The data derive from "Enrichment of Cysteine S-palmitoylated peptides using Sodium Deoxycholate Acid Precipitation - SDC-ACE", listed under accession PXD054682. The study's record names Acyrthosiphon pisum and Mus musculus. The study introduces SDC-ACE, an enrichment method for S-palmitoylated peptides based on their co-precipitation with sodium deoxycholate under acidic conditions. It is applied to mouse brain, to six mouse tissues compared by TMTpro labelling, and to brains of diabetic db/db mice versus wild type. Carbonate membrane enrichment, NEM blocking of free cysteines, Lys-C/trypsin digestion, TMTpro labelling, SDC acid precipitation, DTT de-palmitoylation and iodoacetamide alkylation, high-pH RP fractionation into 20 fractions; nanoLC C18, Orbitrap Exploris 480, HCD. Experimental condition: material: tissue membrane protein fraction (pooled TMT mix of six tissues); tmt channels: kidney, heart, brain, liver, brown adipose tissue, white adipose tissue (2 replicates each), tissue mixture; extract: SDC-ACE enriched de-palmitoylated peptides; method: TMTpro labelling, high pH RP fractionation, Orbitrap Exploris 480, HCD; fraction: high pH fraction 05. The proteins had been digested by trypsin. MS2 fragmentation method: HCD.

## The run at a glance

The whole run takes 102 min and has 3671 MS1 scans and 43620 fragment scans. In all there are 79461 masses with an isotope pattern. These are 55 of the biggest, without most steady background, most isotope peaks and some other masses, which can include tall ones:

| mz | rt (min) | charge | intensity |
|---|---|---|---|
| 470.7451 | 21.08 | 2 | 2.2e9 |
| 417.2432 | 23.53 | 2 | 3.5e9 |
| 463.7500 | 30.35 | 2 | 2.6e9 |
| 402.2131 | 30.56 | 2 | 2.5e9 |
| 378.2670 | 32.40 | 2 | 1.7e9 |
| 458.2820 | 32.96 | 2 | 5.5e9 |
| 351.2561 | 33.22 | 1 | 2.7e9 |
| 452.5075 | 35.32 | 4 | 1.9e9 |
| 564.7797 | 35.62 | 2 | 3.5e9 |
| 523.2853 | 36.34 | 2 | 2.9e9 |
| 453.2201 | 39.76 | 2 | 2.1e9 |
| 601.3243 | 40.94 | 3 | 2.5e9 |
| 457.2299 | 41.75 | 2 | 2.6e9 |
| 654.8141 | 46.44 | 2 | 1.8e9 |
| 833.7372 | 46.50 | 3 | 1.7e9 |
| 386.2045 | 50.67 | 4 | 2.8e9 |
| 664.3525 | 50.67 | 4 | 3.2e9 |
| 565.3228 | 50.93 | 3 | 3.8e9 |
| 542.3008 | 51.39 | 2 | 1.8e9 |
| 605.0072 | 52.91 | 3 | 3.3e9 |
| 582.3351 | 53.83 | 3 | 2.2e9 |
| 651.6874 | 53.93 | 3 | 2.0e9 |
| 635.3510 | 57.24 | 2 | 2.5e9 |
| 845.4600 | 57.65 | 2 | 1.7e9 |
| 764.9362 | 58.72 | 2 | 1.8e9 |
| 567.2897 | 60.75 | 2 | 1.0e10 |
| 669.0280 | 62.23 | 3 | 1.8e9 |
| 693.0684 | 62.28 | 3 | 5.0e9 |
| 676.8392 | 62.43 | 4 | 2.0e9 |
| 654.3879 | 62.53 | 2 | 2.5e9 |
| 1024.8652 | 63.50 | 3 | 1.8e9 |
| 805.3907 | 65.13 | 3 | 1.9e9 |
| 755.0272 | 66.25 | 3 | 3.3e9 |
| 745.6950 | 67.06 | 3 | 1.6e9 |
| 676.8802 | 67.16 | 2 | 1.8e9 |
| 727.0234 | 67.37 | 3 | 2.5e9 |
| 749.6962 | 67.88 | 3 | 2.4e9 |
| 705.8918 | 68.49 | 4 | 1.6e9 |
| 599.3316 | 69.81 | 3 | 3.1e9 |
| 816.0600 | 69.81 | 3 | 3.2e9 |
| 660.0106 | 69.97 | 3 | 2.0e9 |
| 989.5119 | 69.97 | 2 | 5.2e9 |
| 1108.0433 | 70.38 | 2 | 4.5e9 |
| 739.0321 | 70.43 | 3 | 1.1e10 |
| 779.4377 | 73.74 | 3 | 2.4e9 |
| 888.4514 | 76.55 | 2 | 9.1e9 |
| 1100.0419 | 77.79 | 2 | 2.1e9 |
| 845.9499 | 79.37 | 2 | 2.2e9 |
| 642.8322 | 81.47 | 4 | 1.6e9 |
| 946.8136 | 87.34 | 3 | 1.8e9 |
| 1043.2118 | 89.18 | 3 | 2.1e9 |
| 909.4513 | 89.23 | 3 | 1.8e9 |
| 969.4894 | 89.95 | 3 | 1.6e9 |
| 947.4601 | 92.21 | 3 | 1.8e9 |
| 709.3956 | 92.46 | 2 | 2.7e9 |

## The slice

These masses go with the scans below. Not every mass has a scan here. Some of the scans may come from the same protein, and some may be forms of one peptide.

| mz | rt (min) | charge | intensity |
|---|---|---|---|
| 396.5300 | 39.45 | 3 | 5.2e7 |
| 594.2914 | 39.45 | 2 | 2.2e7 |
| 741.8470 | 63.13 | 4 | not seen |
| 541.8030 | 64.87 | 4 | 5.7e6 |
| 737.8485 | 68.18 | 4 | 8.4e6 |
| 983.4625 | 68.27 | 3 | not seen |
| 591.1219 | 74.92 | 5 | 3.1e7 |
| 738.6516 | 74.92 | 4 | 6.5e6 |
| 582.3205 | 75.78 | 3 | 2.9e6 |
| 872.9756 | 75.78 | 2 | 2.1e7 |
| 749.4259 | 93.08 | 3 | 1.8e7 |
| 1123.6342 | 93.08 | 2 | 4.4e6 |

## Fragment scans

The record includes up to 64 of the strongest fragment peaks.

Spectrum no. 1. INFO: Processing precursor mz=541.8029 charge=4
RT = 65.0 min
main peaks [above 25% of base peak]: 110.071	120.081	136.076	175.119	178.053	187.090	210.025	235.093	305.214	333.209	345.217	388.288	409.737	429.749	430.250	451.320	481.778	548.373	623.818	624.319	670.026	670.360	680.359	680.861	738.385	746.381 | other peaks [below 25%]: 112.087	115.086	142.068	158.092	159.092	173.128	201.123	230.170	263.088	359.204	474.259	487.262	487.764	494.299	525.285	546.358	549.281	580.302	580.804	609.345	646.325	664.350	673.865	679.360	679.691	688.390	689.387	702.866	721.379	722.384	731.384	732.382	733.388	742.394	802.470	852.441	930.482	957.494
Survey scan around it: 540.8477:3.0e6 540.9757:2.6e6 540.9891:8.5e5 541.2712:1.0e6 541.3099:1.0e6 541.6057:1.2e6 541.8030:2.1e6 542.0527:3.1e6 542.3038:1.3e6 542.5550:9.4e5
Plausible peptides:
1. [+304.2071]-RIDALNTEELRTLC[+57.0215]R (0.99)
Protein: Oxidation resistance protein 1 (Oxr1, Q4KMM3)
Fragment assignments: 175.12 (y1), 549.28 (y4), 409.74 (y6(2+)), 474.26 (y7(2+)), 646.33 (y10(2+)), 702.87 (y11(2+)), 738.39 (y12(2+)), 852.44 (y14(2+)), 345.22 (b3(2+)), 494.30 (b6(2+)), 609.35 (b8(2+)), 673.87 (b9(2+)), 158.09 (y1-NH3), 930.48 (y7-NH3), 580.30 (y9-H2O(2+)), 112.09 (imm R-NH3), 305.21 (cleaved tag)

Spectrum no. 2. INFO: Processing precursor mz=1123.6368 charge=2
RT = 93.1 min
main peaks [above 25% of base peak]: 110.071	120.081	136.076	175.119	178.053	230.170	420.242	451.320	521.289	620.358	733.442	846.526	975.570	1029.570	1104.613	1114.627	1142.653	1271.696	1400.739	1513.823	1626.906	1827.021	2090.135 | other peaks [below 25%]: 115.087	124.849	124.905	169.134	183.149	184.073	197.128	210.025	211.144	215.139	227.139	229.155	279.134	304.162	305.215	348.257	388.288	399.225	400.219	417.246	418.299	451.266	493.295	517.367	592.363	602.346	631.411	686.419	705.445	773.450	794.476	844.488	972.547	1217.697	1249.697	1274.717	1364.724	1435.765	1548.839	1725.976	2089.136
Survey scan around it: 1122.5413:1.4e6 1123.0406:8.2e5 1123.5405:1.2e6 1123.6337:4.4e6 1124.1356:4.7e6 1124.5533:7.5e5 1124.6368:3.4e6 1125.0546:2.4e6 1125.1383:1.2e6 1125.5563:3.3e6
Plausible peptides:
1. [+304.2071]-DTVLLEELGQASGLVLER (0.99)
Protein: Methyltransferase-like 26 (Mettl26, Q9DCS2)
Fragment assignments: 175.12 (y1), 304.16 (y2), 417.25 (y3), 686.42 (y6), 773.45 (y7), 844.49 (y8), 972.55 (y9), 1029.57 (y10), 1142.65 (y11), 1271.70 (y12), 1400.74 (y13), 1513.82 (y14), 1626.91 (y15), 1725.98 (y16), 1827.02 (y17), 420.24 (b1), 521.29 (b2), 620.36 (b3), 733.44 (b4), 846.53 (b5), 975.57 (b6), 1104.61 (b7), 1217.70 (b8), 1274.72 (b9), 400.22 (y3-NH3), 602.35 (b3-H2O), 493.30 (a2), 592.36 (a3), 705.45 (a4), 1114.63 (prec-H2O(2+)), 305.22 (cleaved tag)

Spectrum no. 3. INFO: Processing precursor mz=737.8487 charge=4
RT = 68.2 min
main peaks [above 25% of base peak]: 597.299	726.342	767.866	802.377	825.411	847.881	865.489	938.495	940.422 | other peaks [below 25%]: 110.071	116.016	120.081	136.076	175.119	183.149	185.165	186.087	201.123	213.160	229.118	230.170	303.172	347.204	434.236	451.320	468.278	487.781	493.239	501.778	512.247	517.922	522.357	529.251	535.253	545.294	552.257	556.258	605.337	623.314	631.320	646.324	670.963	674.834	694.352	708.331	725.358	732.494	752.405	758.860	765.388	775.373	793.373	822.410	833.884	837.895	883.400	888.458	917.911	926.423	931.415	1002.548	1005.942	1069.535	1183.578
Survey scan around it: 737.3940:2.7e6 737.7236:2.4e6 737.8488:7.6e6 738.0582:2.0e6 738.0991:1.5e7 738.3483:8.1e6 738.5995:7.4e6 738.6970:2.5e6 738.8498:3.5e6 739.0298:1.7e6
Plausible peptides:
1. [+304.2071]-YHFLHSSDGEGC[+57.0215]ANMLVEYSTAR (0.99)
Protein: Golgi to ER traffic protein 4 homolog (Get4, Q9D1H7)
Fragment assignments: 175.12 (y1), 347.20 (y3), 434.24 (y4), 597.30 (y5), 726.34 (y6), 825.41 (y7), 938.50 (y8), 1069.54 (y9), 1183.58 (y10), 468.28 (b1), 605.34 (b2), 303.17 (b2(2+)), 752.41 (b3), 865.49 (b4), 1002.55 (b5), 501.78 (b5(2+)), 545.29 (b6(2+)), 646.32 (b8(2+)), 674.83 (b9(2+)), 493.24 (b10(3+)), 767.87 (b11(2+)), 512.25 (b11(3+)), 847.88 (b12(2+)), 883.40 (b13(2+)), 940.42 (b14(2+)), 1005.94 (b15(2+)), 670.96 (b15(3+)), 708.33 (y6-H2O), 758.86 (b11-H2O(2+)), 931.42 (b14-H2O(2+)), 185.17 (LV-CO internal), 186.09 (AN internal), 201.12 (VE-CO internal), 213.16 (LV internal), 229.12 (VE internal), 110.07 (imm H), 120.08 (imm F), 136.08 (imm Y)

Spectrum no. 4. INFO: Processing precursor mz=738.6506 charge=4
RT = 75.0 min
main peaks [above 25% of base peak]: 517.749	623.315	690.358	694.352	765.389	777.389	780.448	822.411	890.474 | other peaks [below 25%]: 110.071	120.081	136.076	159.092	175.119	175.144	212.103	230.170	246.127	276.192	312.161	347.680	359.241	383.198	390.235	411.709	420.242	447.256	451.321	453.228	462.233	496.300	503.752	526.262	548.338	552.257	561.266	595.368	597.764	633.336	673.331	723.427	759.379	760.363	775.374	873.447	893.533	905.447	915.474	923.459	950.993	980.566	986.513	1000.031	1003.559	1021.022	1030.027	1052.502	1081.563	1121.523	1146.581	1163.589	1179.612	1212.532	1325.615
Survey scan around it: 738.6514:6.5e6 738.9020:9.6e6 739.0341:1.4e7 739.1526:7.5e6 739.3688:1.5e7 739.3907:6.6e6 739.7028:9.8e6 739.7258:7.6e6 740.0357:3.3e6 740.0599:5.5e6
Plausible peptides:
1. DK[+304.2071]LEYFEERPFAAASIGQVHLAR (0.99)
Protein: Atypical kinase COQ8A, mitochondrial (Coq8a, Q60936)
Fragment assignments: 175.12 (y1), 359.24 (y3), 496.30 (y4), 595.37 (y5), 723.43 (y6), 780.45 (y7), 893.53 (y8), 980.57 (y9), 1000.03 (y18(2+)), 1081.56 (y19(2+)), 548.34 (b2), 915.47 (b12(2+)), 950.99 (b13(2+)), 986.51 (b14(2+)), 1030.03 (b15(2+)), 1021.02 (b15-H2O(2+)), 110.07 (imm H), 120.08 (imm F), 136.08 (imm Y)

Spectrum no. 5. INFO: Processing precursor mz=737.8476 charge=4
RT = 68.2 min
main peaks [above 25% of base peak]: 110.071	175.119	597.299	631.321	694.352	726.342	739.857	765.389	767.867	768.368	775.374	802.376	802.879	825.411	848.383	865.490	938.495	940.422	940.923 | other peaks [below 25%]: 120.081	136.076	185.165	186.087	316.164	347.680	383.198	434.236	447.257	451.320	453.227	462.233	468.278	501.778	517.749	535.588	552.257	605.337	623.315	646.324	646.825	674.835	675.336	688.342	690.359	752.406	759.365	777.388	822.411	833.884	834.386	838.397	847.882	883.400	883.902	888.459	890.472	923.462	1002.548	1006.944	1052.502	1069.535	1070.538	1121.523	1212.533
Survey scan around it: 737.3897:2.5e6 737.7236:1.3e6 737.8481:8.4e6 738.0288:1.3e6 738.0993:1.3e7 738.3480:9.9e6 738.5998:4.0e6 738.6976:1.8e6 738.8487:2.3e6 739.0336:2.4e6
Same precursor as scan 3 and at about the same time. Recurring here: that scan's b14(2+), y1, y4, y5, y6, y7, y8 and y9.
Plausible peptides:
1. [+304.2071]-YHFLHSSDGEGC[+57.0215]ANMLVEYSTAR (0.99)
Protein: Golgi to ER traffic protein 4 homolog (Get4, Q9D1H7)
Fragment assignments: 175.12 (y1), 434.24 (y4), 597.30 (y5), 726.34 (y6), 825.41 (y7), 938.50 (y8), 1069.54 (y9), 468.28 (b1), 605.34 (b2), 752.41 (b3), 865.49 (b4), 1002.55 (b5), 501.78 (b5(2+)), 646.32 (b8(2+)), 674.84 (b9(2+)), 767.87 (b11(2+)), 847.88 (b12(2+)), 883.40 (b13(2+)), 940.42 (b14(2+)), 1052.50 (y9-NH3), 186.09 (AN internal), 110.07 (imm H), 120.08 (imm F), 136.08 (imm Y), 646.83 (b8(2+) M+1), 675.34 (b9(2+) M+1), 768.37 (b11(2+) M+1), 883.90 (b13(2+) M+1), 1070.54 (y9 M+1)

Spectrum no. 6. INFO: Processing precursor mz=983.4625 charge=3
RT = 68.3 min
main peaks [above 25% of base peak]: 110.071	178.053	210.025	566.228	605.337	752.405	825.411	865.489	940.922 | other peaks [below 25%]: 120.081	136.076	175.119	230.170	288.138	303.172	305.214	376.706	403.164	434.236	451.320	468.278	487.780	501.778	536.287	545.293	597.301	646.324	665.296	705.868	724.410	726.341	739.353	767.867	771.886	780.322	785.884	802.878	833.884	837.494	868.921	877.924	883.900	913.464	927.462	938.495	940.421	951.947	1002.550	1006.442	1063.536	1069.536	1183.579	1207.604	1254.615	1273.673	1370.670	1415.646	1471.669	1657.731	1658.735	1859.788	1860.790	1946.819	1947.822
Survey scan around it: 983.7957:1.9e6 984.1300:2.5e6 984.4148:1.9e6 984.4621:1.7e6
Same neutral mass as scan 3, in a different charge state and at about the same time. The peaks in common include that scan's y1, y4, y5, y6, y7, y8, y9 and y10.
Plausible peptides:
1. [+304.2071]-YHFLHSSDGEGC[+57.0215]ANMLVEYSTAR (0.99)
Protein: Golgi to ER traffic protein 4 homolog (Get4, Q9D1H7)
Fragment assignments: 175.12 (y1), 434.24 (y4), 597.30 (y5), 726.34 (y6), 825.41 (y7), 938.50 (y8), 1069.54 (y9), 1183.58 (y10), 1254.62 (y11), 1471.67 (y13), 1657.73 (y15), 1859.79 (y17), 1946.82 (y18), 468.28 (b1), 605.34 (b2), 303.17 (b2(2+)), 752.41 (b3), 376.71 (b3(2+)), 865.49 (b4), 1002.55 (b5), 501.78 (b5(2+)), 545.29 (b6(2+)), 646.32 (b8(2+)), 739.35 (b10(2+)), 767.87 (b11(2+)), 940.42 (b14(2+)), 536.29 (b6-H2O(2+)), 724.41 (a3), 837.49 (a4), 110.07 (imm H), 120.08 (imm F), 136.08 (imm Y), 305.21 (cleaved tag), 940.92 (b14(2+) M+1), 1658.74 (y15 M+1), 1860.79 (y17 M+1), 1947.82 (y18 M+1)

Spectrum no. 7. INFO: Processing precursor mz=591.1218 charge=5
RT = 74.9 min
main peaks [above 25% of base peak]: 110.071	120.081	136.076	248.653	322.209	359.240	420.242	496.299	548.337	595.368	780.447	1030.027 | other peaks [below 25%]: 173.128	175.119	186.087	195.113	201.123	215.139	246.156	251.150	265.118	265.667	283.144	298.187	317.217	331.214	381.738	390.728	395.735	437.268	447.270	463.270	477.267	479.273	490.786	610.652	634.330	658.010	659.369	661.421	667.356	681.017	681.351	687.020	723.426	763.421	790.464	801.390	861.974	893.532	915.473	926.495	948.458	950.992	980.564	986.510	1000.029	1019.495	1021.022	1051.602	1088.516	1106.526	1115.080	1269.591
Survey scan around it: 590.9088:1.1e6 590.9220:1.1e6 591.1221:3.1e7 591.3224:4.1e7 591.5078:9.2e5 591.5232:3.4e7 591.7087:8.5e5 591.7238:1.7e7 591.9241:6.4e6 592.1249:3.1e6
The same neutral mass as scan 4, in a different charge state and at about the same time. The peaks in common include scan 4's y3, y4, y5, y6, y7, y8, y9 and y18(2+).
Plausible peptides:
1. DK[+304.2071]LEYFEERPFAAASIGQVHLAR (0.99)
Protein: Atypical kinase COQ8A, mitochondrial (Coq8a, Q60936)
Fragment assignments: 175.12 (y1), 246.16 (y2), 359.24 (y3), 496.30 (y4), 248.65 (y4(2+)), 595.37 (y5), 298.19 (y5(2+)), 723.43 (y6), 780.45 (y7), 390.73 (y7(2+)), 893.53 (y8), 447.27 (y8(2+)), 980.56 (y9), 490.79 (y9(2+)), 1051.60 (y10), 861.97 (y16(2+)), 926.50 (y17(2+)), 1000.03 (y18(2+)), 548.34 (b2), 661.42 (b3), 331.21 (b3(2+)), 790.46 (b4), 395.74 (b4(2+)), 477.27 (b5(2+)), 915.47 (b12(2+)), 610.65 (b12(3+)), 950.99 (b13(2+)), 634.33 (b13(3+)), 986.51 (b14(2+)), 658.01 (b14(3+)), 1030.03 (b15(2+)), 687.02 (b15(3+)), 1115.08 (b17(2+)), 479.27 (y4-NH3), 763.42 (y7-NH3), 265.67 (b2-H2O(2+)), 322.21 (b3-H2O(2+)), 1021.02 (b15-H2O(2+)), 173.13 (SI-CO internal), 186.09 (GQ internal), 201.12 (SI internal), 251.15 (HL internal), 110.07 (imm H), 120.08 (imm F), 136.08 (imm Y)

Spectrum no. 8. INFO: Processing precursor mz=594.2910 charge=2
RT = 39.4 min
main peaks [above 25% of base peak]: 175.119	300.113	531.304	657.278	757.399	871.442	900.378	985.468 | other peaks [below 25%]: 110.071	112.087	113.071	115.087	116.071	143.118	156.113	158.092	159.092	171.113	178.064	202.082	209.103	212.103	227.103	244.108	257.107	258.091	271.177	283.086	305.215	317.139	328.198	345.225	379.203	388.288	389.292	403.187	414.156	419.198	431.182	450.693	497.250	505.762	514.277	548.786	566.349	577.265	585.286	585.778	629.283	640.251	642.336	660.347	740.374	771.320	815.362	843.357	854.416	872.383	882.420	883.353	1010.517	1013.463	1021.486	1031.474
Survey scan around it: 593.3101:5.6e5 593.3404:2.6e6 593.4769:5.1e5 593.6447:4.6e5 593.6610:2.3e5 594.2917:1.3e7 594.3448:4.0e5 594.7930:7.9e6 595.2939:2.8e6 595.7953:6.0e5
Plausible peptides:
1. C[+57.0215]RNPEWGLR (0.99)
Protein: Methyltransferase-like 26 (Mettl26, Q9DCS2)
Fragment assignments: 175.12 (y1), 345.23 (y3), 531.30 (y4), 660.35 (y5), 757.40 (y6), 379.20 (y6(2+)), 871.44 (y7), 514.28 (y8(2+)), 317.14 (b2), 431.18 (b3), 657.28 (b5), 843.36 (b6), 900.38 (b7), 450.69 (b7(2+)), 1013.46 (b8), 158.09 (y1-NH3), 271.18 (y2-NH3), 328.20 (y3-NH3), 642.34 (y5-H2O), 740.37 (y6-NH3), 854.42 (y7-NH3), 1010.52 (y8-NH3), 505.76 (y8-NH3(2+)), 300.11 (b2-NH3), 414.16 (b3-NH3), 640.25 (b5-NH3), 883.35 (b7-NH3), 403.19 (a3), 629.28 (a5), 815.36 (a6), 872.38 (a7), 985.47 (a8), 585.29 (prec-H2O(2+)), 585.78 (prec-NH3(2+)), 143.12 (GL-CO internal), 171.11 (GL internal), 212.10 (NP internal), 227.10 (PE internal), 244.11 (WG internal), 497.25 (RNPE internal), 112.09 (imm R-NH3), 159.09 (imm W)

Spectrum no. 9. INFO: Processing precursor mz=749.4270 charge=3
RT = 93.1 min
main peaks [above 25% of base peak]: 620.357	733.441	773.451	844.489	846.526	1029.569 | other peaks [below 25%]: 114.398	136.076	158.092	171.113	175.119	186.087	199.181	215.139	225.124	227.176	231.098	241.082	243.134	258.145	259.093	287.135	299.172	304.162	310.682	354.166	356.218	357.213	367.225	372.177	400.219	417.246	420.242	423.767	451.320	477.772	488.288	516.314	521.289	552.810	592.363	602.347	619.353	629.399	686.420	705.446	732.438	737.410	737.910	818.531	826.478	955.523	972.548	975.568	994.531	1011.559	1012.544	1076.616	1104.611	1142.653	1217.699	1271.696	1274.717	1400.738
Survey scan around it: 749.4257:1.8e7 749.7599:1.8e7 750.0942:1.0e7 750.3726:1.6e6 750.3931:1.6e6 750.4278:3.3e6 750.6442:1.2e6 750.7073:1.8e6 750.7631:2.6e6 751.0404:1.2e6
The same neutral mass as scan 2, in a different charge state and at about the same time. The peaks in common include that scan's y6, y7, y8, y9, y10, y11, y12 and y13.
Plausible peptides:
1. [+304.2071]-DTVLLEELGQASGLVLER (0.99)
Protein: Methyltransferase-like 26 (Mettl26, Q9DCS2)
Fragment assignments: 175.12 (y1), 304.16 (y2), 417.25 (y3), 516.31 (y4), 629.40 (y5), 686.42 (y6), 773.45 (y7), 844.49 (y8), 972.55 (y9), 1029.57 (y10), 1142.65 (y11), 1271.70 (y12), 1400.74 (y13), 420.24 (b1), 521.29 (b2), 620.36 (b3), 733.44 (b4), 846.53 (b5), 975.57 (b6), 1104.61 (b7), 1217.70 (b8), 1274.72 (b9), 158.09 (y1-NH3), 287.14 (y2-NH3), 400.22 (y3-NH3), 826.48 (y8-H2O), 955.52 (y9-NH3), 477.77 (y9-H2O(2+)), 1011.56 (y10-H2O), 1012.54 (y10-NH3), 602.35 (b3-H2O), 592.36 (a3), 705.45 (a4), 818.53 (a5), 1076.62 (a7), 171.11 (LG internal), 186.09 (GQ internal), 199.18 (LL-CO internal), 215.14 (LE-CO internal), 225.12 (LE-H2O internal), 227.18 (LL internal), 231.10 (EE-CO internal), 241.08 (EE-H2O internal), 243.13 (LE internal), 258.15 (SGL internal), 259.09 (EE internal), 299.17 (LGQ internal), 354.17 (LEE-H2O internal), 356.22 (LLE internal), 357.21 (SGLV internal), 372.18 (LEE internal)

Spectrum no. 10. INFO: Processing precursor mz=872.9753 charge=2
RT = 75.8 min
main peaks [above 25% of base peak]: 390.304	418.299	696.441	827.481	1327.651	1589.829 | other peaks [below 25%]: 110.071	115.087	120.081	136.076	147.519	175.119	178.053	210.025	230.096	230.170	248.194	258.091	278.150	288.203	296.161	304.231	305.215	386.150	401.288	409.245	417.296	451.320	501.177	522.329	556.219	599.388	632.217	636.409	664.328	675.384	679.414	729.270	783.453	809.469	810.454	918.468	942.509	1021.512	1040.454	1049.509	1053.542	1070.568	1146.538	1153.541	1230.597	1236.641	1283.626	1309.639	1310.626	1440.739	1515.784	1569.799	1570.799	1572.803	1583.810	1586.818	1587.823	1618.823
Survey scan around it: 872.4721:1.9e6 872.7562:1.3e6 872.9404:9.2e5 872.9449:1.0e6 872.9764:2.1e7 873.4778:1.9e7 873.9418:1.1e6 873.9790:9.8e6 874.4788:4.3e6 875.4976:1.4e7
Plausible peptides:
1. [+304.2071]-IPC[+57.0215]QDMPPTLIR (0.99)
Protein: V-type proton ATPase subunit a (Tcirg1, Q91W06)
Fragment assignments: 175.12 (y1), 288.20 (y2), 401.29 (y3), 599.39 (y5), 696.44 (y6), 827.48 (y7), 942.51 (y8), 1070.57 (y9), 1230.60 (y10), 1327.65 (y11), 664.33 (y11(2+)), 418.30 (b1), 675.38 (b3), 918.47 (b5), 1049.51 (b6), 679.41 (y6-NH3), 809.47 (y7-H2O), 810.45 (y7-NH3), 1053.54 (y9-NH3), 1309.64 (y11-H2O), 1310.63 (y11-NH3), 390.30 (a1), 1021.51 (a6), 230.10 (PC[+57.0215]-CO internal), 258.09 (PC[+57.0215] internal), 278.15 (PPT-H2O internal), 296.16 (PPT internal), 386.15 (PC[+57.0215]Q internal), 409.25 (PPTL internal), 501.18 (PC[+57.0215]QD internal), 522.33 (PPTLI internal), 632.22 (PC[+57.0215]QDM internal), 729.27 (PC[+57.0215]QDMP internal), 305.22 (cleaved tag)

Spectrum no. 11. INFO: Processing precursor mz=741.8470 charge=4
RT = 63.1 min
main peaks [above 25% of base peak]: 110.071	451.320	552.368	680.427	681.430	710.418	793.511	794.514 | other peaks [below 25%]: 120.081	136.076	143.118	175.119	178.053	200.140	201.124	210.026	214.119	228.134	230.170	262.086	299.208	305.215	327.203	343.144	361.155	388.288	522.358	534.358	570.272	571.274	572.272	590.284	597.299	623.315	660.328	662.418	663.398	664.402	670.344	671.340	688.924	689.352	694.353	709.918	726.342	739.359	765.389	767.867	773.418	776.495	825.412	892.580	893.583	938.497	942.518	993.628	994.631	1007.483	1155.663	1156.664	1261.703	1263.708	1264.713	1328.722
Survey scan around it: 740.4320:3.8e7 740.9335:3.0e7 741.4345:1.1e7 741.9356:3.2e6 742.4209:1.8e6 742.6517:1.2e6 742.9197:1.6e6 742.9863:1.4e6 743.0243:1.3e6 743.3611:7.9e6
Compared with scan 3, the neutral mass is about 15.99 Da heavier. The peaks in common include scan 3's b11(2+), y1, y5, y6, y7 and y8.
Plausible peptides:
1. [+304.2071]-YHFLHSSDGEGC[+57.0215]ANM[+15.9949]LVEYSTAR (0.90)
Protein: Golgi to ER traffic protein 4 homolog (Get4, Q9D1H7)
Fragment assignments: 175.12 (y1), 597.30 (y5), 726.34 (y6), 825.41 (y7), 938.50 (y8), 739.36 (b10(2+)), 767.87 (b11(2+)), 110.07 (imm H), 120.08 (imm F), 136.08 (imm Y), 305.22 (cleaved tag)

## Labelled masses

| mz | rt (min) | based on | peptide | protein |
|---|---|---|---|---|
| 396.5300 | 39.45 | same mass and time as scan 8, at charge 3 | C[+57.0215]RNPEWGLR | Mettl26 |
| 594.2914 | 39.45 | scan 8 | C[+57.0215]RNPEWGLR | Mettl26 |
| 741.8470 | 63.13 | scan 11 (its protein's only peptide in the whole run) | [+304.2071]-YHFLHSSDGEGC[+57.0215]ANM[+15.9949]LVEYSTAR | Get4 (rests on one peptide) |
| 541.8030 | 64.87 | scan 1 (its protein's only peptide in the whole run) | [+304.2071]-RIDALNTEELRTLC[+57.0215]R | Oxr1 (rests on one peptide) |
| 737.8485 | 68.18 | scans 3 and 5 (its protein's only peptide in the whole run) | [+304.2071]-YHFLHSSDGEGC[+57.0215]ANMLVEYSTAR | Get4 (rests on one peptide) |
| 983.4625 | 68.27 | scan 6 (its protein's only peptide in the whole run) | [+304.2071]-YHFLHSSDGEGC[+57.0215]ANMLVEYSTAR | Get4 (rests on one peptide) |
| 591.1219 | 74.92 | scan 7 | DK[+304.2071]LEYFEERPFAAASIGQVHLAR | Coq8a |
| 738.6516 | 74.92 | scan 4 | DK[+304.2071]LEYFEERPFAAASIGQVHLAR | Coq8a |
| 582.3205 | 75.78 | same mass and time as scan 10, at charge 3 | [+304.2071]-IPC[+57.0215]QDMPPTLIR | Tcirg1 |
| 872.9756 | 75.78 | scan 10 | [+304.2071]-IPC[+57.0215]QDMPPTLIR | Tcirg1 |
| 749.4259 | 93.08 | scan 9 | [+304.2071]-DTVLLEELGQASGLVLER | Mettl26 |
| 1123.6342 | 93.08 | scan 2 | [+304.2071]-DTVLLEELGQASGLVLER | Mettl26 |

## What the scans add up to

- Scans 2, 8 and 9: 2 peptides of Methyltransferase-like 26 (Mettl26, Q9DCS2). These scans cover residues 162-188 of its 204 residues.